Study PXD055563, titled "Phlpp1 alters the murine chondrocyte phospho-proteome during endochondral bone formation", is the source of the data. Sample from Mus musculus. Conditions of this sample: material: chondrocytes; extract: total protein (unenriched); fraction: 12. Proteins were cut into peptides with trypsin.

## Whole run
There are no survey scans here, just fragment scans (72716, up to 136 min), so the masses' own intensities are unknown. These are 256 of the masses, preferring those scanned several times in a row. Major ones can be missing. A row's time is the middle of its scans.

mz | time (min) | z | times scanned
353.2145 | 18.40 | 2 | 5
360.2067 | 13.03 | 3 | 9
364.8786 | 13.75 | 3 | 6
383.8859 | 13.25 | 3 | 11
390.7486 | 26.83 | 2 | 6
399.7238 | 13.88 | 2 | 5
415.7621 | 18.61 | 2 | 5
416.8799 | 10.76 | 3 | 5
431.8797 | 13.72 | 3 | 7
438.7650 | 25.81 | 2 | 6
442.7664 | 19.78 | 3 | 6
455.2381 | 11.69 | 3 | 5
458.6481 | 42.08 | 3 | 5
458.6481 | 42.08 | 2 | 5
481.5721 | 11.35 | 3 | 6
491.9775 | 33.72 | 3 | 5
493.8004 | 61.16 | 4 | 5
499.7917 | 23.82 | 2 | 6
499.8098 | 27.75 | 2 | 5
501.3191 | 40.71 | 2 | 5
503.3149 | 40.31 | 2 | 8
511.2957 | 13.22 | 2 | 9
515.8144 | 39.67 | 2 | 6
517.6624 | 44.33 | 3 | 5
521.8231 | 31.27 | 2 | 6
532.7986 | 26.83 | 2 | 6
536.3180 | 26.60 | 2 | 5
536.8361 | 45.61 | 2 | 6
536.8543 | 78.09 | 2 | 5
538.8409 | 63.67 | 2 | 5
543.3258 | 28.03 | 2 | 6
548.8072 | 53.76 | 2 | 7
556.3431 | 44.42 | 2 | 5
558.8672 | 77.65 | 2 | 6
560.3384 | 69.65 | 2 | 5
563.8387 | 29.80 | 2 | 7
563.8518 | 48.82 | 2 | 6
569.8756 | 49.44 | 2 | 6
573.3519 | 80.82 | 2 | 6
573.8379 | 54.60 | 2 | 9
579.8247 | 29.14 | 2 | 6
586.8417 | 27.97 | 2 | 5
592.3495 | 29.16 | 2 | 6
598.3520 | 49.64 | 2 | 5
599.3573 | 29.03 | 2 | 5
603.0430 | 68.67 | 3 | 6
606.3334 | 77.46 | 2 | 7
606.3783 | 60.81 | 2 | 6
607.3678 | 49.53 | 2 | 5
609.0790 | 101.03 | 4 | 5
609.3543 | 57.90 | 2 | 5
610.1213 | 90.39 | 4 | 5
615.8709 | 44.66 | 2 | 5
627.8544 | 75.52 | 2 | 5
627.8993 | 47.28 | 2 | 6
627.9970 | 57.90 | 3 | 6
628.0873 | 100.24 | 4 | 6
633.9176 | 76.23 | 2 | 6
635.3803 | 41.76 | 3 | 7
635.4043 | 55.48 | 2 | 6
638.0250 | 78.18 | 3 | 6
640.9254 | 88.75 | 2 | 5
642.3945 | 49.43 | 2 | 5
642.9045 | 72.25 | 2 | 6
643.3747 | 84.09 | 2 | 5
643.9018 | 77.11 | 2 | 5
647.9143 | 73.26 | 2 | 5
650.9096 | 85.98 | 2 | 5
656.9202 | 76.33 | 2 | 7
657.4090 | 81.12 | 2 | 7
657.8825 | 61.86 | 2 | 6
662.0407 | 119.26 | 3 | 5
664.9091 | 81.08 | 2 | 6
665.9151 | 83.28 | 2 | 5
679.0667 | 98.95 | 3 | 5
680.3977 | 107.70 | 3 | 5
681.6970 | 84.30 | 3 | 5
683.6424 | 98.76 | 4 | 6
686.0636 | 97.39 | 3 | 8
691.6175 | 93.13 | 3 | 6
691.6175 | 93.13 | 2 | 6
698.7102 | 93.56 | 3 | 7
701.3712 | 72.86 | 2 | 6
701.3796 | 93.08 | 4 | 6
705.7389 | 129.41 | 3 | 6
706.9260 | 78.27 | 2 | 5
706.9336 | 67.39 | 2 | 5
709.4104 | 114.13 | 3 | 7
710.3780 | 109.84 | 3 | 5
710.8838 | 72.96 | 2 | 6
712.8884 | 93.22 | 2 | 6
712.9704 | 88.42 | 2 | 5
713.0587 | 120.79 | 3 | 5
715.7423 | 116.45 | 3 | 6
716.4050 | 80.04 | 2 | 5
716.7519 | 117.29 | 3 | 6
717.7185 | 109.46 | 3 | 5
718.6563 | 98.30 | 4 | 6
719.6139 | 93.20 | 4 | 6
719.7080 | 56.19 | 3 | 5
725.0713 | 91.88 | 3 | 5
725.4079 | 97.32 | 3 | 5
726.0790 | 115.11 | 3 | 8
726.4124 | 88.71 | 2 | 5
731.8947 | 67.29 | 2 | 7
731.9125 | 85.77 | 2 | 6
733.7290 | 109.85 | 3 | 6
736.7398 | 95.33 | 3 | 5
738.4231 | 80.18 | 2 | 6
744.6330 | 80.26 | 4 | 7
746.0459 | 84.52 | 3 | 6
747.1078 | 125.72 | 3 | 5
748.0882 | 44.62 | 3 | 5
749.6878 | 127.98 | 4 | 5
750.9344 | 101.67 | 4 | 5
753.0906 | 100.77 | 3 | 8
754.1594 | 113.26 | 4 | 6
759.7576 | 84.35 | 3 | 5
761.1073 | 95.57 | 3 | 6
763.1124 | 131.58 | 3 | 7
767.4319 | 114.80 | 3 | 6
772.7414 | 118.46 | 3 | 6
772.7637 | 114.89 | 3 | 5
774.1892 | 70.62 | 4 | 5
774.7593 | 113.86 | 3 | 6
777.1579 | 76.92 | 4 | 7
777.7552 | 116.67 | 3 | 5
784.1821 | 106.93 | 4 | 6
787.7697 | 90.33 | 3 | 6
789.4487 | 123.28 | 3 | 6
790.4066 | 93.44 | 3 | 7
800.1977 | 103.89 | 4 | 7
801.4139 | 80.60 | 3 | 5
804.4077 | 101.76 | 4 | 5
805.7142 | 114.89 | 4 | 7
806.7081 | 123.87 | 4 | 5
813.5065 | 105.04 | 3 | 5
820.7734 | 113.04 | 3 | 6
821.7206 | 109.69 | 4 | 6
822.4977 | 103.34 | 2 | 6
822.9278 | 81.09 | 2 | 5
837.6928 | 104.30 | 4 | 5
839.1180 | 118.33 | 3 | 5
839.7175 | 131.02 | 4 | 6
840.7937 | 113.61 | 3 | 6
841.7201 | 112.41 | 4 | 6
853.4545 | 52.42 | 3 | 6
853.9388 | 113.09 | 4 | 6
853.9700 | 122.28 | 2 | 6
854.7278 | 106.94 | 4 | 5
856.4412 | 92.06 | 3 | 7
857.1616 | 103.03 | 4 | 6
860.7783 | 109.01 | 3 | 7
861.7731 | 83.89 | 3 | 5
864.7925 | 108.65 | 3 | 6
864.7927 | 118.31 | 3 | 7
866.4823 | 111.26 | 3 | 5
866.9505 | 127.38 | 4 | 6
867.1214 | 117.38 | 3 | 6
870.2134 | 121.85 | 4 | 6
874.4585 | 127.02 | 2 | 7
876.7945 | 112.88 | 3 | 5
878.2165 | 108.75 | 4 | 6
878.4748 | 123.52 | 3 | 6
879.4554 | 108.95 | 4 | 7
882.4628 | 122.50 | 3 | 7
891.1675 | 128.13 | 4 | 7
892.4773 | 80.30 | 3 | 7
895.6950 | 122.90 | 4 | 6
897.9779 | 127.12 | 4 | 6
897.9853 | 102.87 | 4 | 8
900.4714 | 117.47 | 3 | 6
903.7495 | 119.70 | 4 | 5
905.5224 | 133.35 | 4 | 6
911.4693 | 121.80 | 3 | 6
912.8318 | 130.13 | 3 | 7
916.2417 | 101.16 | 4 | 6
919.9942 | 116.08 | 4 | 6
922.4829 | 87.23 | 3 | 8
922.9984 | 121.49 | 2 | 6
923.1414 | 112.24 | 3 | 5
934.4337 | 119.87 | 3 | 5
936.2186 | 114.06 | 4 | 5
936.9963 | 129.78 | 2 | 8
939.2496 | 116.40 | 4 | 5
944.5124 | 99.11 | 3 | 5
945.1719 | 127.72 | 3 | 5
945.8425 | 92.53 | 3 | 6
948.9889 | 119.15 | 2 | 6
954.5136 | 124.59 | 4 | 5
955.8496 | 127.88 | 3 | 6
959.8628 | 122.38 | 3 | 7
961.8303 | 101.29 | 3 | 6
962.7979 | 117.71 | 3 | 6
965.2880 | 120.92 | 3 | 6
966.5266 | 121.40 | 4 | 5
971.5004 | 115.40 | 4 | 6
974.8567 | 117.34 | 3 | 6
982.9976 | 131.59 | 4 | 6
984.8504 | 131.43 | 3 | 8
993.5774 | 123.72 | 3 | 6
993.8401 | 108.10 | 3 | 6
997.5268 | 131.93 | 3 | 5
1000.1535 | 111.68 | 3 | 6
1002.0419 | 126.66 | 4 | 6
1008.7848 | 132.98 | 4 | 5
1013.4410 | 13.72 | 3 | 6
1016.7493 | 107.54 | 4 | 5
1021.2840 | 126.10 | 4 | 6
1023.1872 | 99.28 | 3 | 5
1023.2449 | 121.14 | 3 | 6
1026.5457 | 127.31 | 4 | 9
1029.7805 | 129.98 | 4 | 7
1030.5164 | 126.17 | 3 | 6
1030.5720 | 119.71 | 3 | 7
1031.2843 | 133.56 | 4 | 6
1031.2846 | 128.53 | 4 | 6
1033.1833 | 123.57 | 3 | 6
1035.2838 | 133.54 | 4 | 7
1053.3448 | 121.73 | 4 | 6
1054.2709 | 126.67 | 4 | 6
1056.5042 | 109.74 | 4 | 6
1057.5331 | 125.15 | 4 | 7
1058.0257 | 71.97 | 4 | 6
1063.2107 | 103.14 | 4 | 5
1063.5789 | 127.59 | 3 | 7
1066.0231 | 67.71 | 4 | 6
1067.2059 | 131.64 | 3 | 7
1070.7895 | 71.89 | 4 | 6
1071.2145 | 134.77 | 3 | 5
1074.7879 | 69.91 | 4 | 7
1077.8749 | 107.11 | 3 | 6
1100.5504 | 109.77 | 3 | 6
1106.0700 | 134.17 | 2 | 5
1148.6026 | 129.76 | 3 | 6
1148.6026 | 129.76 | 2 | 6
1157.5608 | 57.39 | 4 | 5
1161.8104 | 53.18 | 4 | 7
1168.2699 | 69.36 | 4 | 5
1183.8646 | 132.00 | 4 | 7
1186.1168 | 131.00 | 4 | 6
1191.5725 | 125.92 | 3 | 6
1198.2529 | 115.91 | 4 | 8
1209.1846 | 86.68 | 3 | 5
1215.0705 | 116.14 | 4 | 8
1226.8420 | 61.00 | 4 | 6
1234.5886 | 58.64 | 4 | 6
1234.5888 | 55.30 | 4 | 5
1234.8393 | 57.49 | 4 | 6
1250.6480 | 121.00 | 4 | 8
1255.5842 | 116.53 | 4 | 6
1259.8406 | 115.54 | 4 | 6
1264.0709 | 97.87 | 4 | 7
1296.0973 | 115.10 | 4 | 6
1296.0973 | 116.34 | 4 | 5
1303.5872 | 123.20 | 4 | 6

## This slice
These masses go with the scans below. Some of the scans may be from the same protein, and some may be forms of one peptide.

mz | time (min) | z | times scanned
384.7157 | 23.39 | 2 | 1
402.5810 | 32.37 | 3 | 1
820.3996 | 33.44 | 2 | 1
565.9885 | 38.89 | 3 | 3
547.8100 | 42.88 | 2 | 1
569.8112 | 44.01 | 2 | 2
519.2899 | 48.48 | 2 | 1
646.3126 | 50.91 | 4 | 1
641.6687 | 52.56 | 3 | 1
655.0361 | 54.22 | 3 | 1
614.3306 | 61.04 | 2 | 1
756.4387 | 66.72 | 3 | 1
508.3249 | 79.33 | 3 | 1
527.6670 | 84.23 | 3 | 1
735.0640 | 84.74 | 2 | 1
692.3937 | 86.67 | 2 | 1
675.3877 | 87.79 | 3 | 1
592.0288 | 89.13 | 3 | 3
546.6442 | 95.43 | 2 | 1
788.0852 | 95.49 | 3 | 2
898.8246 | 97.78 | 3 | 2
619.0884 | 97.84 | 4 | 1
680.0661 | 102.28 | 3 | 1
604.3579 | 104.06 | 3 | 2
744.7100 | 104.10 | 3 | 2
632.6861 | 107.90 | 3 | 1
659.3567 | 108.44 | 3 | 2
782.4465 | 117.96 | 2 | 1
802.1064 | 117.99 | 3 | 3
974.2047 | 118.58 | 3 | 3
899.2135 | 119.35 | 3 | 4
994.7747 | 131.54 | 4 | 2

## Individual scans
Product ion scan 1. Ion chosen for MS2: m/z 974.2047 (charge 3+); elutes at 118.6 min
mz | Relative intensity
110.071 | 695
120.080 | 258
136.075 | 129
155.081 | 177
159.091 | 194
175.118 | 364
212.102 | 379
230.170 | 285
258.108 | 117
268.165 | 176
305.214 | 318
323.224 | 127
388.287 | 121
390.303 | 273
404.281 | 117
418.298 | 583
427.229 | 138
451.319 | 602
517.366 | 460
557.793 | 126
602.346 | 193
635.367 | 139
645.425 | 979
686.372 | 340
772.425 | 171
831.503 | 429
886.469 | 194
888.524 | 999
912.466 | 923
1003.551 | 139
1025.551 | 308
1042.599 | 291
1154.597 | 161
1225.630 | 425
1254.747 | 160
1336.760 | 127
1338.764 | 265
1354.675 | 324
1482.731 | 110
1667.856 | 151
Peak annotations:
y1 +R: 175.118
y6: 686.372
y8 +PE: 912.466
y9 +I: 1025.551
y10 +E: 1154.597
y11 +A: 1225.630
y12 +E: 1354.675
y13 +Q: 1482.731
b1 +[+304.2071]-L: 418.298
b2 +V: 517.366
b3 +Q: 645.425
b4 +W: 831.503
b5 +G: 888.524
b7 +PG: 1042.599
b9 +LV: 1254.747
a1: 390.303
internal GP: 155.081
internal GPG: 212.102
internal QE: 258.108
internal PGL: 268.165
imm(H): 110.071
imm(F): 120.080
imm(W): 159.091
cleaved tag: 305.214
Proposed sequence: [+304.2071]-LVQWGPGLVALQEAEIPEHFGAVR - 0.99
From: Echinoderm microtubule-associated protein-like 3 (Eml3, Q8VC03)

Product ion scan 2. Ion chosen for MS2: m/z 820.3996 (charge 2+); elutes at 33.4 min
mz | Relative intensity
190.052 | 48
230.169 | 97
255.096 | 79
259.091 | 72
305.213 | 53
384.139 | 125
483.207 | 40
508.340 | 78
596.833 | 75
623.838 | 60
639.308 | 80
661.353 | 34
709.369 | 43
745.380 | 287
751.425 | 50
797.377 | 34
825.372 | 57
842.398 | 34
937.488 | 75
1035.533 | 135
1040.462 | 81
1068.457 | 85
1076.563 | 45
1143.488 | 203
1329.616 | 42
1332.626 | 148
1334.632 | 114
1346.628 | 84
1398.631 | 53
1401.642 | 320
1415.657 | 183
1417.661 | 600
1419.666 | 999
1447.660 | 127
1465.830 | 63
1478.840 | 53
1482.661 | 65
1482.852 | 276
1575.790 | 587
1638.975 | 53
Peak annotations:
y2 +GK[+304.2071]: 508.340
y4 +NE: 751.425
y6 +GE: 937.488
y8(2+) +VR: 596.833
y9(2+) +E: 661.353
b1 +[+42.0106]-M[+15.9949]: 190.052
y7-NH3: 1076.563
b2-CH4SO: 255.096
b3-CH4SO: 384.139
b4-CH4SO: 483.207
b5-CH4SO: 639.308
b7-CH4SO: 825.372
b9-CH4SO: 1068.457
cleaved tag: 305.213
Proposed sequence: [+42.0106]-M[+15.9949]EEVRGENEGK[+304.2071] - 0.90
From: Transcription elongation factor A protein-like 3 (Tceal3, Q8R0A5)

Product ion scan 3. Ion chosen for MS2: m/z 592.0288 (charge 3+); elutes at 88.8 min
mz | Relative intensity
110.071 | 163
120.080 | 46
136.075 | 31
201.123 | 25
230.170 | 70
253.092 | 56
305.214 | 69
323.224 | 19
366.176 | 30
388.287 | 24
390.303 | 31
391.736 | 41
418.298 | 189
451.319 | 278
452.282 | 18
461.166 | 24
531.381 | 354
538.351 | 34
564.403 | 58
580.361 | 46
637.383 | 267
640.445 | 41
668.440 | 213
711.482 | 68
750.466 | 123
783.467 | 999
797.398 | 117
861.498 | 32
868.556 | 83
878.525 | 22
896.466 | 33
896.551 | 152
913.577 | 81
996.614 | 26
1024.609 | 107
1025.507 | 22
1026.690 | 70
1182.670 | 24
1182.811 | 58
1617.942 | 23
Peak annotations:
y1 +K[+304.2071]: 451.319
y2 +E: 580.361
y3 +G: 637.383
y4 +I: 750.466
y5 +Q: 878.525
b1 +[+304.2071]-L: 418.298
b2 +L: 531.381
b3 +H: 668.440
b4 +D: 783.467
b5 +L: 896.551
b6 +Q: 1024.609
y5-NH3: 861.498
a1: 390.303
a3: 640.445
a5: 868.556
a6: 996.614
internal HD: 253.092
internal LHD: 366.176
imm(H): 110.071
cleaved tag: 305.214
Proposed sequence: [+304.2071]-LLHDLQIGEK[+304.2071] - 0.99
From: RNA-binding protein 25 (Rbm25, B2RY56)

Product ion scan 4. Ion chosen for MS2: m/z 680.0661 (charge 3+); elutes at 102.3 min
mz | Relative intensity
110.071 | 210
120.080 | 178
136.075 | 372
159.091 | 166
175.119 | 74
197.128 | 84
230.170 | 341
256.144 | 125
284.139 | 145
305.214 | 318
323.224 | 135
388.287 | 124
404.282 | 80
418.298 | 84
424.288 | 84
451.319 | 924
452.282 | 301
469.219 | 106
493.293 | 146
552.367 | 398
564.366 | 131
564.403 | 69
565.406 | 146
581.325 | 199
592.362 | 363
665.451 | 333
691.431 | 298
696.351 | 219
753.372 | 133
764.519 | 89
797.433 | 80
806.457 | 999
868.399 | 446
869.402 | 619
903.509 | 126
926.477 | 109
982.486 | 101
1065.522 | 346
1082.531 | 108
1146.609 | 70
Peak annotations:
y1 +K[+304.2071]: 451.319
y2 +T: 552.367
y3 +L: 665.451
y4 +V: 764.519
b2 +[+304.2071]-ST: 493.293
b3 +V: 592.362
b4 +V: 691.431
b5 +D: 806.457
b6 +P: 903.509
b8 +WG: 1146.609
a3: 564.366
internal PW-CO: 256.144
internal PW: 284.139
internal PWGQ: 469.219
imm(W): 159.091
cleaved tag: 305.214
Proposed sequence: [+304.2071]-STVVDPWGQVLTK[+304.2071] - 0.99
From: Omega-amidase NIT2 (Nit2, Q9JHW2)

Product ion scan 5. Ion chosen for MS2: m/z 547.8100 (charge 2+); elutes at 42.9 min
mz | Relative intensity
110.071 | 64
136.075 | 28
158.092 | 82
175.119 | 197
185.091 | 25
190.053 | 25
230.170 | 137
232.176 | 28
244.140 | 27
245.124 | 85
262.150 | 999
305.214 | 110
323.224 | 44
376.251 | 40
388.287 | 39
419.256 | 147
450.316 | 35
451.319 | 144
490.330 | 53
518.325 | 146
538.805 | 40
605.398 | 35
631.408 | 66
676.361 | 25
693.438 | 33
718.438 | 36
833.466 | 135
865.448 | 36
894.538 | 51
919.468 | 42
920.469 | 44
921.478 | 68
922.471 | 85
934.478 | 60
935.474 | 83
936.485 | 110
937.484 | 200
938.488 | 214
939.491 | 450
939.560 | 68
Peak annotations:
y1 +R: 175.119
y2 +S: 262.150
y6: 676.361
b1 +[+304.2071]-N: 419.256
b2 +V: 518.325
b3 +L: 631.408
b4 +S: 718.438
b5 +D: 833.466
y1-NH3: 158.092
y2-H2O: 244.140
y2-NH3: 245.124
a2: 490.330
p-H2O(2+): 538.805
cleaved tag: 305.214
Proposed sequence: [+304.2071]-NVLSDSR - 0.99
From: Coronin-1B (Coro1b, Q9WUM3)

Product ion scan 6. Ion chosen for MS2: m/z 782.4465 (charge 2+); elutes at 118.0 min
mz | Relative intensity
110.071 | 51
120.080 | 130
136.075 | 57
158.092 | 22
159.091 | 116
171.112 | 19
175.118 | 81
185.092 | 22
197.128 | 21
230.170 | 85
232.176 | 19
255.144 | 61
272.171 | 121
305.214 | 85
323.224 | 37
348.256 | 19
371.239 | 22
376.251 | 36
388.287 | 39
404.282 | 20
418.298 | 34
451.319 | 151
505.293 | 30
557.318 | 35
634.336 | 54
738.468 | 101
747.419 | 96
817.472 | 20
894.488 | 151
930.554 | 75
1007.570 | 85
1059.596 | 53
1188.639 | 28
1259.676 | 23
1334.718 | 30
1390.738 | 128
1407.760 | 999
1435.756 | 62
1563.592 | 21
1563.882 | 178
Peak annotations:
y1 +R: 175.118
y2 +P: 272.171
y3 +V: 371.239
y4 +W: 557.318
y6 +FL: 817.472
y7 +L: 930.554
y8 +E: 1059.596
y9 +E: 1188.639
b1 +[+304.2071]-A: 376.251
b2 +E: 505.293
b3 +E: 634.336
b4 +L: 747.419
b5 +F: 894.488
b6 +L: 1007.570
y1-NH3: 158.092
y2-NH3: 255.144
a1: 348.256
p: 1563.882
imm(F): 120.080
imm(W): 159.091
cleaved tag: 305.214
Proposed sequence: [+304.2071]-AEELFLWVPR - 0.99
From: Actin-histidine N-methyltransferase (Setd3, Q91WC0)

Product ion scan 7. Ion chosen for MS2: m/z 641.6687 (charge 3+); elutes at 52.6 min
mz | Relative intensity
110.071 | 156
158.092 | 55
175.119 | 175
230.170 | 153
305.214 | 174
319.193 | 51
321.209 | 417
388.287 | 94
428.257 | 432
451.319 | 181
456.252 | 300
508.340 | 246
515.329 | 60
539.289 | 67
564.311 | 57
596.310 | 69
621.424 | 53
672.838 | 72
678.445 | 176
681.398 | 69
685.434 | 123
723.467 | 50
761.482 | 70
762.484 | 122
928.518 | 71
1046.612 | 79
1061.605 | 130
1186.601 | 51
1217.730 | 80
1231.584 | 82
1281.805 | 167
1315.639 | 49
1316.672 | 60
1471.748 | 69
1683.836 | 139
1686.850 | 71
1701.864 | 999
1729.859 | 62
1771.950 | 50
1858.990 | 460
Peak annotations:
y1 +R: 175.119
y4 +VQL: 515.329
y6 +GI: 685.434
y8 +NE: 928.518
y10 +EE: 1186.601
y11 +E: 1315.639
y12 +R: 1471.748
y1-NH3: 158.092
y8-NH3(2+): 456.252
b8-CH4SO: 1231.584
cleaved tag: 305.214
Proposed sequence: [+304.2071]-M[+15.9949]REEENEGIVQLR - 0.99
From: Cullin-5 (Cul5, Q9D5V5)

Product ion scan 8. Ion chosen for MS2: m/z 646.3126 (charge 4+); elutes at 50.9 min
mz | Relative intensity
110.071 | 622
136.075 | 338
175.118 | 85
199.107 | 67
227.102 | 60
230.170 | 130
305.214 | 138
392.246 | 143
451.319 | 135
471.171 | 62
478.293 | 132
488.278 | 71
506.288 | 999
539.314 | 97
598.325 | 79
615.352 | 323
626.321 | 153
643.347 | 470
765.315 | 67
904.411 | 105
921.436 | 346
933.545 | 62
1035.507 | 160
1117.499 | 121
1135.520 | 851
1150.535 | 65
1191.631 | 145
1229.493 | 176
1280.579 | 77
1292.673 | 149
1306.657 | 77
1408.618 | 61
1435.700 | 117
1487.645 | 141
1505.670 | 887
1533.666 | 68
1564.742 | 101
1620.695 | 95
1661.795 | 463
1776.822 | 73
Peak annotations:
y1 +K[+304.2071]: 451.319
y4 +YYR: 933.545
y6 +EE: 1191.631
y7 +D: 1306.657
y8 +E: 1435.700
y9 +E: 1564.742
y10 +P: 1661.795
y11 +D: 1776.822
b1 +[+304.2071]-S: 392.246
b2 +N: 506.288
b3 +H: 643.347
b5 +YD: 921.436
b2-H2O: 488.278
b3-NH3: 626.321
b5-NH3: 904.411
a2: 478.293
a3: 615.352
internal PE-CO: 199.107
internal PE: 227.102
internal DPEE: 471.171
imm(H): 110.071
imm(Y): 136.075
cleaved tag: 305.214
Proposed sequence: [+304.2071]-SNHYDPEEDEEYYRK[+304.2071] - 0.99
From: Tight junction protein 1 (Tjp1, P39447)

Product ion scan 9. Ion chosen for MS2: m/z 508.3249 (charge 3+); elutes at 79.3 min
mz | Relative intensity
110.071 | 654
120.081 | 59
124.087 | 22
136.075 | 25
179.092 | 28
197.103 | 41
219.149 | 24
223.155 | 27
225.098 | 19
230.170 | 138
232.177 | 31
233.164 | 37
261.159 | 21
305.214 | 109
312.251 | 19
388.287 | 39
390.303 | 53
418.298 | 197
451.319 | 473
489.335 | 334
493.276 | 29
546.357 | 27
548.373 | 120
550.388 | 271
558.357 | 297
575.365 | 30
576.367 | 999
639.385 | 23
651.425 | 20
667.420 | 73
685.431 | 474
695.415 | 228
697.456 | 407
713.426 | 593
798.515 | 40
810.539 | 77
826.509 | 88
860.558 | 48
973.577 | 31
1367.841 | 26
Peak annotations:
y1 +K[+304.2071]: 451.319
y2 +V: 550.388
y3 +F: 697.456
y4 +I: 810.539
b1 +[+304.2071]-L: 418.298
b2 +A: 489.335
b3 +S: 576.367
b4 +H: 713.426
b5 +I: 826.509
b6 +F: 973.577
b3-H2O: 558.357
b4-H2O: 695.415
a1: 390.303
a3: 548.373
a4: 685.431
a5: 798.515
internal SH-CO: 197.103
internal SH: 225.098
internal IF-CO: 233.164
internal IF: 261.159
imm(H): 110.071
imm(F): 120.081
cleaved tag: 305.214
Proposed sequence: [+304.2071]-LASHIFVK[+304.2071] - 0.99
From: Tight junction protein 1 (Tjp1, P39447)

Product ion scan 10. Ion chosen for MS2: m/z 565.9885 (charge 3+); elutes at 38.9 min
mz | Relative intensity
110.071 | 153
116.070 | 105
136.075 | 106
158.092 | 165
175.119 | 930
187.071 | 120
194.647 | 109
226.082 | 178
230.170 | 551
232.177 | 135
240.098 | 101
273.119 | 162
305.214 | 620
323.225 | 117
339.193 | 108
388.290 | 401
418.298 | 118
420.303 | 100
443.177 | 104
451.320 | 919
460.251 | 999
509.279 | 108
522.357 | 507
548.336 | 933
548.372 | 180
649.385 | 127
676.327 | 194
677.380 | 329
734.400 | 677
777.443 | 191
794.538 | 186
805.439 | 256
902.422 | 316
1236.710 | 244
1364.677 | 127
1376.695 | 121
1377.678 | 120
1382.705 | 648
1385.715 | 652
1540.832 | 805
Peak annotations:
y1 +R: 175.119
y4 +AVD: 460.251
y6 +TD: 676.327
y8 +PE: 902.422
b2 +[+304.2071]-GK[+304.2071]: 794.538
b6: 1236.710
y1-NH3: 158.092
y2-NH3: 273.119
internal PETD: 443.177
cleaved tag: 305.214
Proposed sequence: [+304.2071]-GK[+304.2071]PETDAVDR - 0.90
From: Tight junction protein 1 (Tjp1, P39447)

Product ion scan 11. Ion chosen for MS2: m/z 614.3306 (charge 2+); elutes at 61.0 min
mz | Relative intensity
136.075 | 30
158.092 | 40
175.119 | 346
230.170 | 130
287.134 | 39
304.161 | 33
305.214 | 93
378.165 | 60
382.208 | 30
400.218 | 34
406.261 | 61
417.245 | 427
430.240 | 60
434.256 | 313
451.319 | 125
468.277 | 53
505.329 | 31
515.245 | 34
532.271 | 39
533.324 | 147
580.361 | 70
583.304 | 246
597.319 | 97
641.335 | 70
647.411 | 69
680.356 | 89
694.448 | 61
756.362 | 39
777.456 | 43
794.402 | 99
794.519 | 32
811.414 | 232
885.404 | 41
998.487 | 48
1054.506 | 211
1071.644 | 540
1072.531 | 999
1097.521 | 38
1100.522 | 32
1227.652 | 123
Peak annotations:
y1 +R: 175.119
y2 +E: 304.161
y3 +L: 417.245
y4 +D: 532.271
y6 +YV: 794.402
b1 +[+304.2071]-E: 434.256
b2 +Y: 597.319
b4 +VD: 811.414
y1-NH3: 158.092
y2-NH3: 287.134
y3-NH3: 400.218
y4-NH3: 515.245
a1: 406.261
p: 1227.652
internal YVD: 378.165
imm(Y): 136.075
cleaved tag: 305.214
Proposed sequence: [+304.2071]-EYVDLER - 0.99
From: Isoform 2 of Core-binding factor subunit beta (Cbfb, Q08024-2) (or a close relative)

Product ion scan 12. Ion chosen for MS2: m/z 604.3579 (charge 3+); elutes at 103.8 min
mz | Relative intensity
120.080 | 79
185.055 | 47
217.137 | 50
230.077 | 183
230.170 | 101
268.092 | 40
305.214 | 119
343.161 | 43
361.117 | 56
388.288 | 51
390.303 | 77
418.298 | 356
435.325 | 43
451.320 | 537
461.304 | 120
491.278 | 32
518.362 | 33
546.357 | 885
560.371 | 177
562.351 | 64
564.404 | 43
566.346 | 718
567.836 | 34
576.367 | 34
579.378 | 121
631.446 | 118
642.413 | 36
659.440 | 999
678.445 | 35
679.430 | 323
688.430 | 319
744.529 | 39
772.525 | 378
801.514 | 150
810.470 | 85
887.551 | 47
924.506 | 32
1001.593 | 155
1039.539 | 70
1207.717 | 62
Peak annotations: none
Proposed sequence: unidentified

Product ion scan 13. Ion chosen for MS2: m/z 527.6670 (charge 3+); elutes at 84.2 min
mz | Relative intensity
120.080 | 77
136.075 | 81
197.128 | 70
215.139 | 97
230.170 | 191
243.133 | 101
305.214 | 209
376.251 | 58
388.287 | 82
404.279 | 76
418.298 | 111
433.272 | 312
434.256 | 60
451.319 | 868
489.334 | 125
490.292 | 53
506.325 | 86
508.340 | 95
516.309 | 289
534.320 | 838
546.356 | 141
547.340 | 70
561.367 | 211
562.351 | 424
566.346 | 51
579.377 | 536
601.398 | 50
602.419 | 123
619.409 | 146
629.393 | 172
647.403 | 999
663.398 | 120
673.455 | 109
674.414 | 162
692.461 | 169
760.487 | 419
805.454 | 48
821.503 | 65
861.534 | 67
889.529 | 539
Peak annotations:
y1 +K[+304.2071]: 451.319
y2 +Q: 579.377
y3 +I: 692.461
y4 +E: 821.503
b1 +[+304.2071]-Q: 433.272
b2 +T: 534.320
b3 +L: 647.403
b4 +L: 760.487
b5 +E: 889.529
y2-H2O: 561.367
y2-NH3: 562.351
y7-NH3(2+): 566.346
b2-H2O: 516.309
b3-H2O: 629.393
a2: 506.325
a3: 619.409
a5: 861.534
internal TL-H2O: 197.128
internal TL: 215.139
internal LE: 243.133
cleaved tag: 305.214
Proposed sequence: [+304.2071]-QTLLEIQK[+304.2071] - 0.99
From: Chloride channel CLIC-like protein 1 (Clcc1, Q99LI2)

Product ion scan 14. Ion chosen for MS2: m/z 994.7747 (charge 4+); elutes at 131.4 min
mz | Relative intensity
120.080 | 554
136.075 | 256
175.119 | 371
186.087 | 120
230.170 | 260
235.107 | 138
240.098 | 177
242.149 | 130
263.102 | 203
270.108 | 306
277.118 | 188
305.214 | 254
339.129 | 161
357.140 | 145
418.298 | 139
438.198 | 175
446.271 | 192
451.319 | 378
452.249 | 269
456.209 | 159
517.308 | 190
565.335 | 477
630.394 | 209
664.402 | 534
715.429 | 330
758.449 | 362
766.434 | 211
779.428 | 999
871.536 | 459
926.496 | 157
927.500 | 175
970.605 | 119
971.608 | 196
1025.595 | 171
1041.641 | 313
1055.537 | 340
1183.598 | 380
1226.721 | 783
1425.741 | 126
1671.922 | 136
Peak annotations:
y1 +R: 175.119
y4 +SAL: 446.271
y5 +A: 517.308
y6 +I: 630.394
y7 +Q: 758.449
y8 +I: 871.536
y9 +V: 970.605
y10 +A: 1041.641
y12 +GQ: 1226.721
b1 +[+304.2071]-M[+15.9949]: 452.249
b2 +L: 565.335
b3 +V: 664.402
b4 +D: 779.428
b5 +F: 926.496
b6 +E: 1055.537
b7 +Q: 1183.598
b4-CH4SO: 715.429
internal NA: 186.087
internal DF-CO: 235.107
internal QL: 242.149
internal DF: 263.102
internal PGD: 270.108
internal FE: 277.118
internal PGDS: 357.140
internal PGDSV: 456.209
imm(F): 120.080
cleaved tag: 305.214
b5 isotope: 927.500
Proposed sequence: [+304.2071]-M[+15.9949]LVDFEQLQPGDSVIQNASNSGVGQAVIQIASALR - 0.90
From: Enoyl-[acyl-carrier-protein] reductase, mitochondrial (Mecr, Q9DCS3)

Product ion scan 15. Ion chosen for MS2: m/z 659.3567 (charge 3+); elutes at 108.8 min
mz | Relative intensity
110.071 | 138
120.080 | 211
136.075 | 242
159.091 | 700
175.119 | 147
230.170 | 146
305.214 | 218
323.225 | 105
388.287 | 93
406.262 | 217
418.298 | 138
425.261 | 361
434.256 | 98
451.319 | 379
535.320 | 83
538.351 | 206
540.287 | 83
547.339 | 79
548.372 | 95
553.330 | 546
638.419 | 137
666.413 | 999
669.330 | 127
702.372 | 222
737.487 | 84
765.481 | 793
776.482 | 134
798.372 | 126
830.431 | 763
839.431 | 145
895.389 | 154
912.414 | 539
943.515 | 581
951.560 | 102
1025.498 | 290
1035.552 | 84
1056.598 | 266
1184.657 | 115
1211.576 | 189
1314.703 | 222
Peak annotations:
y1 +R: 175.119
y3 +HL: 425.261
y4 +D: 540.287
y5 +E: 669.330
y6 +E: 798.372
y7 +N: 912.414
y8 +I: 1025.498
y9 +W: 1211.576
b1 +[+304.2071]-T: 406.262
b2 +F: 553.330
b3 +L: 666.413
b4 +V: 765.481
b5 +W: 951.560
y7-NH3: 895.389
b2-H2O: 535.320
a3: 638.419
a4: 737.487
imm(H): 110.071
imm(F): 120.080
imm(W): 159.091
cleaved tag: 305.214
Proposed sequence: [+304.2071]-TFLVWINEEDHLR - 0.99
From: Creatine kinase B-type (Ckb, Q04447)

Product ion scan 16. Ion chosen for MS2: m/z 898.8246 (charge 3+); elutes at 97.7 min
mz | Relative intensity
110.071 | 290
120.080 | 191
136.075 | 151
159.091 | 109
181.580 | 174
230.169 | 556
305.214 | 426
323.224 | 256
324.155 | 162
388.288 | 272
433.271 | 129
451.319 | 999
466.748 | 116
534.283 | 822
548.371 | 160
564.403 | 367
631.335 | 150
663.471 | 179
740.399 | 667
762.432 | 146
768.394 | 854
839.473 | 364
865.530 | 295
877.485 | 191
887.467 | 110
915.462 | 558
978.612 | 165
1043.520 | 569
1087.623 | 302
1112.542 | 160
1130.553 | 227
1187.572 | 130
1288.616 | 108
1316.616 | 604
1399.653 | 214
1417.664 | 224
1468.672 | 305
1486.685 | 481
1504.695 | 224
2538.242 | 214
Peak annotations:
y1 +K[+304.2071]: 451.319
y2 +L: 564.403
y3 +V: 663.471
y5 +SD: 865.530
y5(2+): 433.271
y6 +I: 978.612
b2 +[+304.2071]-DN: 534.283
b3 +P: 631.335
b4 +H: 768.394
b5 +F: 915.462
b6 +Q: 1043.520
b7 +S: 1130.553
b8 +G: 1187.572
b9 +E: 1316.616
b10 +T: 1417.664
b11 +S: 1504.695
b7-H2O: 1112.542
b10-H2O: 1399.653
b11-H2O: 1486.685
a4: 740.399
a5: 887.467
a9: 1288.616
imm(H): 110.071
imm(F): 120.080
cleaved tag: 305.214
Proposed sequence: [+304.2071]-DNPHFQSGETSIVISDVLK[+304.2071] - 0.99
From: Tight junction protein 1 (Tjp1, P39447)

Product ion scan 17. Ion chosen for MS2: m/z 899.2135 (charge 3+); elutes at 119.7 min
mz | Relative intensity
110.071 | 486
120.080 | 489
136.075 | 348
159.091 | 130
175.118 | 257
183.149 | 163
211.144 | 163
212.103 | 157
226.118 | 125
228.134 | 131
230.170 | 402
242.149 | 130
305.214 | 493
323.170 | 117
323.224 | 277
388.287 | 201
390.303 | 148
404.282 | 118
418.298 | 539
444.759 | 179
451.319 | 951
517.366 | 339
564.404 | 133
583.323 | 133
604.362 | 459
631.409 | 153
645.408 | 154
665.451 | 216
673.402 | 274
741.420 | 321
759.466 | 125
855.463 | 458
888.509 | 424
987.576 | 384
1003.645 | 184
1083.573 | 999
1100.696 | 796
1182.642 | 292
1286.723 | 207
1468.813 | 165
Peak annotations:
y1 +K[+304.2071]: 451.319
y2 +I: 564.404
y3 +T: 665.451
y6 +PQL: 1003.645
y7 +P: 1100.696
b1 +[+304.2071]-L: 418.298
b2 +V: 517.366
b3 +N: 631.409
b4 +Q: 759.466
b5 +E: 888.509
b6 +V: 987.576
b9 +LAD: 1286.723
a1: 390.303
internal PPQ: 323.170
cleaved tag: 305.214
Proposed sequence: [+304.2071]-LVNQEVLADPLVPPQLTIK[+304.2071] - 0.99
From: NADH-ubiquinone oxidoreductase 75 kDa subunit, mitochondrial (Ndufs1, Q91VD9)

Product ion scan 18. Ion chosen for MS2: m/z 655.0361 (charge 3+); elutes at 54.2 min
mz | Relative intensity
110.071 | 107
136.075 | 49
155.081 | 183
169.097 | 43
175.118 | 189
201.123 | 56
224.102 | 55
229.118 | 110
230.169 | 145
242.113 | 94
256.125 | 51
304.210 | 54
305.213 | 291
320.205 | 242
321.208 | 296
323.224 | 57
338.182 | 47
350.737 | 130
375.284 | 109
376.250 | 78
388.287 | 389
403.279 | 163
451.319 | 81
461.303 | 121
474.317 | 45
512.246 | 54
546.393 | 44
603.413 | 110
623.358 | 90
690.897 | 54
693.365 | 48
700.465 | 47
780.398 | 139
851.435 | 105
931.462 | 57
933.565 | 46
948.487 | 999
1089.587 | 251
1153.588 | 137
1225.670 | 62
Peak annotations:
y1 +R: 175.118
y2 +Y: 338.182
y5 +QQV: 693.365
y6 +S: 780.398
y7 +A: 851.435
y8 +P: 948.487
y9(2+) +K[+304.2071]: 690.897
b2 +ID: 229.118
y8-NH3: 931.462
a2: 201.123
internal SPG-H2O: 224.102
internal SPG: 242.113
internal PASQQ: 512.246
internal GLK[+304.2071]: 603.413
internal PGLK[+304.2071]: 700.465
imm(Y): 136.075
cleaved tag: 305.213
Proposed sequence: IDSPGLK[+304.2071]PASQQVYR - 0.99
From: a variant or close relative of Tight junction protein 1 (Tjp1, P39447)

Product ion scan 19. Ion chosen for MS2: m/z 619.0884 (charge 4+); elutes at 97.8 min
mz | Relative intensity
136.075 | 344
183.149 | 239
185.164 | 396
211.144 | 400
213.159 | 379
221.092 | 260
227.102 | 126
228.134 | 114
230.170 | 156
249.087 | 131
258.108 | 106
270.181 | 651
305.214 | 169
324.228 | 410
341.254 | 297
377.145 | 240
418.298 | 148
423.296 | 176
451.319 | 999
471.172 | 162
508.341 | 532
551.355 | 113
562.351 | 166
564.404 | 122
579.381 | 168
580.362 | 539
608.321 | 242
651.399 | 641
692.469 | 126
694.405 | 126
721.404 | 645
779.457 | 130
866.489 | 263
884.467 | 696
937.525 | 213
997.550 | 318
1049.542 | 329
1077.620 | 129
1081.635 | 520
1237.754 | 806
Peak annotations:
y1 +K[+304.2071]: 451.319
y2 +G: 508.341
y3 +A: 579.381
y4 +D: 694.405
y7 +PEE: 1049.542
b3 +[+304.2071]-ESS: 608.321
b4 +I: 721.404
b5 +Y: 884.467
b6 +L: 997.550
y3-NH3: 562.351
internal IGG: 228.134
internal PEED: 471.172
imm(Y): 136.075
cleaved tag: 305.214
Proposed sequence: [+304.2071]-ESSIYLIGGSIPEEDAGK[+304.2071] - 0.99
From: Omega-amidase NIT2 (Nit2, Q9JHW2)

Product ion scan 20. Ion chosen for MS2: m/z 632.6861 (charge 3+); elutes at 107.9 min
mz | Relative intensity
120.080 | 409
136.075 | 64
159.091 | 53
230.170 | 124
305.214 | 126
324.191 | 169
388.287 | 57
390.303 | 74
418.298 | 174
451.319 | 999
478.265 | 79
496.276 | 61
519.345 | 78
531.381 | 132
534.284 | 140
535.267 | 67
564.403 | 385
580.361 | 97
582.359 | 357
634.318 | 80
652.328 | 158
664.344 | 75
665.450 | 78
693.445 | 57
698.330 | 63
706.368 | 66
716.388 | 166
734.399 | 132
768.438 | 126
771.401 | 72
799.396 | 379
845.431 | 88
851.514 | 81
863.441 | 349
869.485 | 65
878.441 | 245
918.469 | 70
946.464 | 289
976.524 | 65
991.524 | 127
Peak annotations:
y1 +K[+304.2071]: 451.319
y2 +L: 564.403
y3 +T: 665.450
y5 +GE: 851.514
b3 +[+304.2071]-MES: 652.328
b4 +F: 799.396
b5 +F: 946.464
b3-H2O: 634.318
a4: 771.401
a5: 918.469
imm(F): 120.080
cleaved tag: 305.214
Proposed sequence: [+304.2071]-MESFFVGETLK[+304.2071] - 0.99
From: Endoplasmic reticulum mannosyl-oligosaccharide 1,2-alpha-mannosidase (Man1b1, A2AJ15)

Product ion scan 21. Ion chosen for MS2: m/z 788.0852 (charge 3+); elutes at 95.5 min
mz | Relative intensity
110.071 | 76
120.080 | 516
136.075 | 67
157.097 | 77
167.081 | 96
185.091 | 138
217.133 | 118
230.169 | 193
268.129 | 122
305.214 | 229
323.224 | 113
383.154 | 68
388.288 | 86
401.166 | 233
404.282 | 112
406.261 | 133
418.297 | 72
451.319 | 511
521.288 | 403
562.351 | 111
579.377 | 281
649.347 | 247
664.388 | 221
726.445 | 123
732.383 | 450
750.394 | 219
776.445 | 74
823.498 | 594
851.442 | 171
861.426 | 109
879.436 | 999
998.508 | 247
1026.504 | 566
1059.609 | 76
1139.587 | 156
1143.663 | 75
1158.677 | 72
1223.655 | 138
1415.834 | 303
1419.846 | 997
Peak annotations:
y1 +K[+304.2071]: 451.319
y2 +Q: 579.377
y3 +F: 726.445
y4 +P: 823.498
y8: 1223.655
b1 +[+304.2071]-T: 406.261
b2 +D: 521.288
b3 +Q: 649.347
b4 +T: 750.394
b5 +E: 879.436
b6 +F: 1026.504
b7 +I: 1139.587
y2-NH3: 562.351
b4-H2O: 732.383
b5-H2O: 861.426
a5: 851.442
a6: 998.508
internal PS-CO: 157.097
internal PS-H2O: 167.081
internal PS: 185.091
internal PSTD: 401.166
imm(F): 120.080
cleaved tag: 305.214
Proposed sequence: [+304.2071]-TDQTEFIPSTDPFQK[+304.2071] - 0.99
From: Coiled-coil domain-containing protein 134 (Ccdc134, Q8C7V8)

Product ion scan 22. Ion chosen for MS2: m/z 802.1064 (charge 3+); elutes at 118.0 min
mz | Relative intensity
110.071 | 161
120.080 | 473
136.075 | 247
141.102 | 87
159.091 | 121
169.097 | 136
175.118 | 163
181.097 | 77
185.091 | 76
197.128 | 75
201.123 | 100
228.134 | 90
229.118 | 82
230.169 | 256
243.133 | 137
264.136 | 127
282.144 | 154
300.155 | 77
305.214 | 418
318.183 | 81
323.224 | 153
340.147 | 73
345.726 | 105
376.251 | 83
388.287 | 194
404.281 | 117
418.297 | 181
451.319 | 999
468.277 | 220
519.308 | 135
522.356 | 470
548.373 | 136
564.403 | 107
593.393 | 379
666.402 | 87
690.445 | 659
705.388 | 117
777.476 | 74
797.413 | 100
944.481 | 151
Peak annotations:
y1 +K[+304.2071]: 451.319
y2 +A: 522.356
y3 +A: 593.393
y4 +P: 690.445
y4(2+): 345.726
y5 +S: 777.476
b9: 797.413
b10 +F: 944.481
internal PA-CO: 141.102
internal PA: 169.097
internal SP: 185.091
internal VAG: 228.134
internal LE: 243.133
imm(F): 120.080
cleaved tag: 305.214
Proposed sequence: LAGGNDVGIFVAGVLEDSPAAK[+304.2071] - 0.90
From: Tight junction protein 1 (Tjp1, P39447)

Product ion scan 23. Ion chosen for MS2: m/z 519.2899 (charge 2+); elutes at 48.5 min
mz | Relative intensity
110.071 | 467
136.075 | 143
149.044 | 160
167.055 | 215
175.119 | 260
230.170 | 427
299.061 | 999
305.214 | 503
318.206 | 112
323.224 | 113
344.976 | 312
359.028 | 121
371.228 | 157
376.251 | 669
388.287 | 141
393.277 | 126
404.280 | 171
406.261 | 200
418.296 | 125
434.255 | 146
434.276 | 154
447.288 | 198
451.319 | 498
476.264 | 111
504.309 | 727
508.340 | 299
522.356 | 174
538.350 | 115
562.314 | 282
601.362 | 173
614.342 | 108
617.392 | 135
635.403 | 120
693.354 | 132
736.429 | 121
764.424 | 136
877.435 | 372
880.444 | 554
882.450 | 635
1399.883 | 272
Peak annotations:
y1 +R: 175.119
y4 +MLG: 476.264
b1 +[+304.2071]-A: 376.251
b3 +GE: 562.314
b4 +M: 693.354
cleaved tag: 305.214
Proposed sequence: [+304.2071]-AGEMLGR - 0.80 / [+304.2071]-EGAMAVR - 0.10
The evidence is split between these peptides.
From: N-acetyl-D-glucosamine kinase (Nagk, Q9QZ08), if the peptide is right

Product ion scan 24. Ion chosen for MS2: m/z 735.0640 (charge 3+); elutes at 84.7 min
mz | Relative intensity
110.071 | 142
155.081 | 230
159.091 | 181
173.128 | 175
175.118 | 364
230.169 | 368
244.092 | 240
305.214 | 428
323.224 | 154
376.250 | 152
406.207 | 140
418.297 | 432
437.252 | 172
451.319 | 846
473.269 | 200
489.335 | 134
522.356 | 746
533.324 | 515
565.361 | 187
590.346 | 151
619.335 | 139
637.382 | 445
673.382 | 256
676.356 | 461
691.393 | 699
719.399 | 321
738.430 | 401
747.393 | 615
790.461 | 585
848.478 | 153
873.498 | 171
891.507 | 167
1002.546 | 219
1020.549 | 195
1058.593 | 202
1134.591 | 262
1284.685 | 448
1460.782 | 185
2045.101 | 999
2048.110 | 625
Peak annotations:
y1 +K[+304.2071]: 451.319
y2 +A: 522.356
y3 +D: 637.382
y4 +T: 738.430
b1 +[+304.2071]-I: 418.297
b2 +N[+0.9840]: 533.324
b3 +G: 590.346
b4 +T: 691.393
b5 +V: 790.461
b6 +T: 891.507
b7 +E: 1020.549
b8 +N: 1134.591
b4-H2O: 673.382
b6-H2O: 873.498
b7-H2O: 1002.546
internal EN: 244.092
cleaved tag: 305.214
Proposed sequence: [+304.2071]-IN[+0.9840]GTVTENMSLTDAK[+304.2071] - 0.99
From: Tight junction protein 1 (Tjp1, P39447)

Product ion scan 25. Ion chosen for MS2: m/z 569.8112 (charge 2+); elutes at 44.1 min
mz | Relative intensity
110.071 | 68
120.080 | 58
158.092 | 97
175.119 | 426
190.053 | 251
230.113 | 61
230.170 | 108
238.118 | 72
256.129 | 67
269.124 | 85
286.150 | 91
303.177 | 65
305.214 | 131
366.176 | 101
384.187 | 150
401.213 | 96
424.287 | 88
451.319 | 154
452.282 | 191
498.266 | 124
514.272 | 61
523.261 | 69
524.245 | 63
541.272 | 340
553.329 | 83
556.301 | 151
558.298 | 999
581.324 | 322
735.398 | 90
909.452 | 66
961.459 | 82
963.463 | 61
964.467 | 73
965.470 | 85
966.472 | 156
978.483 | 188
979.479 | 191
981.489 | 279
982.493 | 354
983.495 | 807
Peak annotations:
y1 +R: 175.119
y2 +Q: 303.177
y5 +PGT: 558.298
b1 +[+304.2071]-F: 452.282
b2 +E: 581.324
b4 +PG: 735.398
y1-NH3: 158.092
y2-NH3: 286.150
y5-NH3: 541.272
a1: 424.287
a2: 553.329
internal TQ: 230.113
internal PGT-H2O: 238.118
internal PGT: 256.129
internal PGTQ: 384.187
imm(F): 120.080
cleaved tag: 305.214
Proposed sequence: [+304.2071]-FEPGTQR - 0.99
From: MOB kinase activator 3C (Mob3c, Q8BJG4) (or a close relative)

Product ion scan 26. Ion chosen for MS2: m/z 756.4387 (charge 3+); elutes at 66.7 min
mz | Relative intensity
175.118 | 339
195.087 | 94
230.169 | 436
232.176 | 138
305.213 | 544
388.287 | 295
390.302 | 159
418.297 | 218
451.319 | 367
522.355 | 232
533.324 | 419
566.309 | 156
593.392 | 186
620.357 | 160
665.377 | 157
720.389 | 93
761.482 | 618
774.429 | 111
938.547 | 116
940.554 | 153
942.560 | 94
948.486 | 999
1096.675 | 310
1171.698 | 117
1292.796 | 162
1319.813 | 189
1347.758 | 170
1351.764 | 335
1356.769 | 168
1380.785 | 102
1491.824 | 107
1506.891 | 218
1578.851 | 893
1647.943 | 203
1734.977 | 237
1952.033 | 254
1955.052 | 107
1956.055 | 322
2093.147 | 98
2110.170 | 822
Against scan 18, this peptide measures about 304.21 Da heavier. Shared peaks include that scan's y1 and y8. Shifted by that mass: that scan's b2 to 533.324.
Peak annotations:
y1 +R: 175.118
y8: 948.486
y9 +K[+304.2071]: 1380.785
y12 +PGL: 1647.943
y13 +S: 1734.977
b1 +[+304.2071]-I: 418.297
b2 +D: 533.324
b3 +S: 620.357
b5 +PG: 774.429
b7 +LK[+304.2071]: 1319.813
a1: 390.302
cleaved tag: 305.213
Proposed sequence: [+304.2071]-IDSPGLK[+304.2071]PASQQVYR - 0.99
From: a variant or close relative of Tight junction protein 1 (Tjp1, P39447)
Probable second peptide in the scan: [+304.2071]-SSSVK[+304.2071]PVVDPAAAK[+304.2071], charge 3, m/z 756.80; its peaks: y1 451.319, y2 522.355, b3 566.309, y3 593.392, b4 665.377, y5 761.482, y9 1171.698

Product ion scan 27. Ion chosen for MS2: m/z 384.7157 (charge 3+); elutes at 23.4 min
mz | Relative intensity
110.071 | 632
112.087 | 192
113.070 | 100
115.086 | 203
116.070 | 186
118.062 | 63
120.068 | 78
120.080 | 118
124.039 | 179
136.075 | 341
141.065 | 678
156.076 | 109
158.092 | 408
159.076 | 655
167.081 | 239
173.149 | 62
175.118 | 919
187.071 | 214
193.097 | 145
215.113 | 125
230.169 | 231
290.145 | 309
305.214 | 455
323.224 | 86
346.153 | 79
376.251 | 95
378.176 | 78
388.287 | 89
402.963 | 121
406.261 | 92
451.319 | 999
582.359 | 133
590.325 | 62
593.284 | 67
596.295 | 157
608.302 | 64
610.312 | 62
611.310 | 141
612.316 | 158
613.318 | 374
Peak annotations: none
Proposed sequence: no confident match

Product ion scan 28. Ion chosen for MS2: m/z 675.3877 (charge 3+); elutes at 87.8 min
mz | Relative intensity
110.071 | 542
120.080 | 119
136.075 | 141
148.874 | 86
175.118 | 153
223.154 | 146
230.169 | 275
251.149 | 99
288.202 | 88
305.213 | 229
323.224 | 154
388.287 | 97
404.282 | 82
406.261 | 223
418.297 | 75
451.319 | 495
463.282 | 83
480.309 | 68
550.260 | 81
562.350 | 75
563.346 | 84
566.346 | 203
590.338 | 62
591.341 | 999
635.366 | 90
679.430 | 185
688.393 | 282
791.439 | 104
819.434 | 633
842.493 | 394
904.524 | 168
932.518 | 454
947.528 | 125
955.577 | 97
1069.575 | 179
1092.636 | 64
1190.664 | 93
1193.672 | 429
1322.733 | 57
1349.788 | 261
Peak annotations:
y1 +K[+304.2071]: 451.319
y2 +D: 566.346
y3 +L: 679.430
y4 +Y: 842.493
y5 +I: 955.577
y6 +H: 1092.636
b1 +[+304.2071]-T: 406.261
b2 +G: 463.282
b3 +Q: 591.341
b4 +P: 688.393
b5 +M: 819.434
b6 +I: 932.518
b7 +H: 1069.575
a3: 563.346
a5: 791.439
a6: 904.524
internal IH-CO: 223.154
internal IH: 251.149
imm(H): 110.071
imm(Y): 136.075
cleaved tag: 305.213
Proposed sequence: [+304.2071]-TGQPMIHIYLDK[+304.2071] - 0.99
From: RNA-binding protein EWS (Ewsr1, Q61545)

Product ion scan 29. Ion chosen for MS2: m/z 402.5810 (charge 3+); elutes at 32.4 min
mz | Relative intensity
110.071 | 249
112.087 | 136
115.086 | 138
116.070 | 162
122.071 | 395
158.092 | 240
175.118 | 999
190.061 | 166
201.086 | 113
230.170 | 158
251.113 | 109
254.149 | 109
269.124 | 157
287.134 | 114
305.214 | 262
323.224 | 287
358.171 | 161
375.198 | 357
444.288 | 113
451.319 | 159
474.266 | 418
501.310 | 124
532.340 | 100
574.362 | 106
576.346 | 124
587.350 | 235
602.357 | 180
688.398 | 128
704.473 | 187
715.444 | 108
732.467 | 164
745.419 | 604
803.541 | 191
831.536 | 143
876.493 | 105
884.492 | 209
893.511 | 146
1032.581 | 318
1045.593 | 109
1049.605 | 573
Peak annotations:
y1 +R: 175.118
y3 +AE: 375.198
y4 +V: 474.266
y5 +L: 587.350
y6 +T: 688.398
y7 +G: 745.419
b4: 732.467
b5 +V: 831.536
y1-NH3: 158.092
y2-NH3: 287.134
y3-NH3: 358.171
b2-NH3: 501.310
b3-NH3: 602.357
b4-NH3: 715.444
a4: 704.473
a5: 803.541
internal AE: 201.086
imm(R-NH3): 112.087
cleaved tag: 305.214
Proposed sequence: [+304.2071]-RGTLVAER - 0.99
From: Coronin-1B (Coro1b, Q9WUM3)

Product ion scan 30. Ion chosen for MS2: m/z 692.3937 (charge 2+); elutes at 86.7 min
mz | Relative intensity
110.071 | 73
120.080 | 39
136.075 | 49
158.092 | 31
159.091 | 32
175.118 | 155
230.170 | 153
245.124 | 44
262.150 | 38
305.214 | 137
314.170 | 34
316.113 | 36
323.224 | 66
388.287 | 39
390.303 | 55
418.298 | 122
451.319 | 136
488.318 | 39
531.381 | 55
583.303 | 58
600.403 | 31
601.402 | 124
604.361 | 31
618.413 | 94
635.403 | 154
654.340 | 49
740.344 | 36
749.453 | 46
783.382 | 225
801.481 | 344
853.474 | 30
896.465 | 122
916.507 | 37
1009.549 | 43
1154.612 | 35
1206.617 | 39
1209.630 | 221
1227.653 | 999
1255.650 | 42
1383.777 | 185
Peak annotations:
y1 +R: 175.118
y2 +S: 262.150
y4 +LL: 488.318
y5 +I: 601.402
y7 +AE: 801.481
y8 +D: 916.507
b2 +[+304.2071]-YD: 583.303
b3 +A: 654.340
b4 +E: 783.382
b5 +I: 896.465
b6 +L: 1009.549
y1-NH3: 158.092
y2-NH3: 245.124
p: 1383.777
internal AEI: 314.170
internal DAE: 316.113
imm(Y): 136.075
cleaved tag: 305.214
Proposed sequence: [+304.2071]-YDAEILLSR - 0.99
From: Chloride channel CLIC-like protein 1 (Clcc1, Q99LI2)

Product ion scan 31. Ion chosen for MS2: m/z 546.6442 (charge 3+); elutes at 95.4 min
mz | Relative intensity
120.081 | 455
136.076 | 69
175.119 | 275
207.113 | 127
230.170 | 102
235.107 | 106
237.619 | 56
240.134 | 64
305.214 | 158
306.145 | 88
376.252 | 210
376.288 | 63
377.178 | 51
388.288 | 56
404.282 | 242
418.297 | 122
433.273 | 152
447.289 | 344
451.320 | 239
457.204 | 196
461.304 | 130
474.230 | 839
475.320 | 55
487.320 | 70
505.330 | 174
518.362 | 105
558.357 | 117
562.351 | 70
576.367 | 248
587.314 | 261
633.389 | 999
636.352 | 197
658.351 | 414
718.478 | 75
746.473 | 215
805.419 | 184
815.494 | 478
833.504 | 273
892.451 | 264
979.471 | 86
Peak annotations:
y1 +R: 175.119
y3 +SD: 377.178
y4 +P: 474.230
y4(2+): 237.619
y5 +I: 587.314
y6 +A: 658.351
y7 +F: 805.419
y8 +S: 892.451
b1 +[+304.2071]-V: 404.282
b2 +T: 505.330
b3 +A: 576.367
b4 +G: 633.389
b5 +I: 746.473
b6 +S: 833.504
y4-NH3: 457.204
b2-H2O: 487.320
b3-H2O: 558.357
b6-H2O: 815.494
a1: 376.288
a5: 718.478
internal SF-CO: 207.113
internal SF: 235.107
internal SFA: 306.145
imm(F): 120.081
cleaved tag: 305.214
Proposed sequence: [+304.2071]-VTAGISFAIPSDR - 0.99
From: Serine protease HTRA2, mitochondrial (Htra2, Q9JIY5) (or a close relative)

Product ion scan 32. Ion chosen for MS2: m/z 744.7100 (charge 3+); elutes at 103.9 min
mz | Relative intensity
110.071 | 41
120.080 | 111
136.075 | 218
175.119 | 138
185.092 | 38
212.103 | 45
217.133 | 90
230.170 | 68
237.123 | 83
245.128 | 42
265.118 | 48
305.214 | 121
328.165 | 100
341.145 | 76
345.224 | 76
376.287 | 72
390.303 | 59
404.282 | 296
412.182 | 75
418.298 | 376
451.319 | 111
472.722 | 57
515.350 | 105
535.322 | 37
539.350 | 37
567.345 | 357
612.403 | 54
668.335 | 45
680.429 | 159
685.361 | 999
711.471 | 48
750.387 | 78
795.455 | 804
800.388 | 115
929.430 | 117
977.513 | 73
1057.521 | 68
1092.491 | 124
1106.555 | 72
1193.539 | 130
Peak annotations:
y1 +R: 175.119
y3 +AV: 345.224
y6 +PNE: 685.361
y7 +D: 800.388
y8 +E: 929.430
y9 +Y: 1092.491
y10 +T: 1193.539
b1 +[+304.2071]-V: 404.282
b2 +Y: 567.345
b3 +I: 680.429
b4 +D: 795.455
y6-NH3: 668.335
a1: 376.287
a2: 539.350
internal PN: 212.103
internal PF-CO: 217.133
internal TY-CO: 237.123
internal PF: 245.128
internal TY: 265.118
internal PNE: 341.145
internal PNEA: 412.182
imm(F): 120.080
imm(Y): 136.075
cleaved tag: 305.214
Proposed sequence: [+304.2071]-VYIDPFTYEDPNEAVR - 0.99
From: Ephrin type-B receptor 3 (Ephb3, P54754) (or a close relative)

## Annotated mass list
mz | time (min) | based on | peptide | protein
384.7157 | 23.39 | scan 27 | unassigned | -
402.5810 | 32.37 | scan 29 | [+304.2071]-RGTLVAER | Coro1b
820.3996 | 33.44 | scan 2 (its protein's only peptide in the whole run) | [+42.0106]-M[+15.9949]EEVRGENEGK[+304.2071] | Tceal3 (rests on one peptide)
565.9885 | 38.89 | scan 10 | [+304.2071]-GK[+304.2071]PETDAVDR | Tjp1
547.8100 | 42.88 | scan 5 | [+304.2071]-NVLSDSR | Coro1b
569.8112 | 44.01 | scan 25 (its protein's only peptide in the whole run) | [+304.2071]-FEPGTQR | Mob3c (or a close relative) (rests on one peptide)
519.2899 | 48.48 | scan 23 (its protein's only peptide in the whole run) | [+304.2071]-AGEMLGR (uncertain) | Nagk, if the peptide is right (rests on one peptide)
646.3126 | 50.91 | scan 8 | [+304.2071]-SNHYDPEEDEEYYRK[+304.2071] | Tjp1
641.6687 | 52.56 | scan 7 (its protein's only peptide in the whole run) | [+304.2071]-M[+15.9949]REEENEGIVQLR | Cul5 (rests on one peptide)
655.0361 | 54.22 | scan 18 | IDSPGLK[+304.2071]PASQQVYR | a variant or close relative of Tjp1
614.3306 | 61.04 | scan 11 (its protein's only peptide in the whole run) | [+304.2071]-EYVDLER | Cbfb (or a close relative) (rests on one peptide)
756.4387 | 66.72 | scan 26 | [+304.2071]-IDSPGLK[+304.2071]PASQQVYR | a variant or close relative of Tjp1
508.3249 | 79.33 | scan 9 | [+304.2071]-LASHIFVK[+304.2071] | Tjp1
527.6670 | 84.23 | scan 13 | [+304.2071]-QTLLEIQK[+304.2071] | Clcc1
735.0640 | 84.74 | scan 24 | [+304.2071]-IN[+0.9840]GTVTENMSLTDAK[+304.2071] | Tjp1
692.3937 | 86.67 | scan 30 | [+304.2071]-YDAEILLSR | Clcc1
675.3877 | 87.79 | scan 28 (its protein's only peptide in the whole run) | [+304.2071]-TGQPMIHIYLDK[+304.2071] | Ewsr1 (rests on one peptide)
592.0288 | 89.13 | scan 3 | [+304.2071]-LLHDLQIGEK[+304.2071] | Rbm25
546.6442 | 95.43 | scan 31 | [+304.2071]-VTAGISFAIPSDR | Htra2 (or a close relative)
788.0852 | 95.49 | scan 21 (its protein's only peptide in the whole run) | [+304.2071]-TDQTEFIPSTDPFQK[+304.2071] | Ccdc134 (rests on one peptide)
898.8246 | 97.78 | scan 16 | [+304.2071]-DNPHFQSGETSIVISDVLK[+304.2071] | Tjp1
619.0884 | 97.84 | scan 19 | [+304.2071]-ESSIYLIGGSIPEEDAGK[+304.2071] | Nit2
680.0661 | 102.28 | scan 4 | [+304.2071]-STVVDPWGQVLTK[+304.2071] | Nit2
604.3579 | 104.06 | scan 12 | unassigned | -
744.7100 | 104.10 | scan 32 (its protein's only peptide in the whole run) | [+304.2071]-VYIDPFTYEDPNEAVR | Ephb3 (or a close relative) (rests on one peptide)
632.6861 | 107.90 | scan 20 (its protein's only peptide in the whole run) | [+304.2071]-MESFFVGETLK[+304.2071] | Man1b1 (rests on one peptide)
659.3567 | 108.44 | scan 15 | [+304.2071]-TFLVWINEEDHLR | Ckb
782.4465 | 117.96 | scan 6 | [+304.2071]-AEELFLWVPR | Setd3
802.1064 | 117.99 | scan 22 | LAGGNDVGIFVAGVLEDSPAAK[+304.2071] | Tjp1
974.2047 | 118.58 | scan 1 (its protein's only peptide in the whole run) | [+304.2071]-LVQWGPGLVALQEAEIPEHFGAVR | Eml3 (rests on one peptide)
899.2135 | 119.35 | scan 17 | [+304.2071]-LVNQEVLADPLVPPQLTIK[+304.2071] | Ndufs1
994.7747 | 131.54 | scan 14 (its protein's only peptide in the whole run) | [+304.2071]-M[+15.9949]LVDFEQLQPGDSVIQNASNSGVGQAVIQIASALR | Mecr (rests on one peptide)

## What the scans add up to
- Scans 4 and 19: 2 peptides of Omega-amidase NIT2 (Nit2, Q9JHW2). These scans cover residues 75-92 and 222-234 of its 276 residues.
- Scans 5 and 29: 2 peptides of Coronin-1B (Coro1b, Q9WUM3). These scans cover residues 207-214 and 410-416 of its 484 residues.
- Scans 8, 9, 10, 16, 18, 22, 24 and 26: 7 peptides of Tight junction protein 1 (Tjp1, P39447) or of its close relatives.
- Scans 13 and 30: 2 peptides of Chloride channel CLIC-like protein 1 (Clcc1, Q99LI2). These scans cover residues 123-139 of its 539 residues.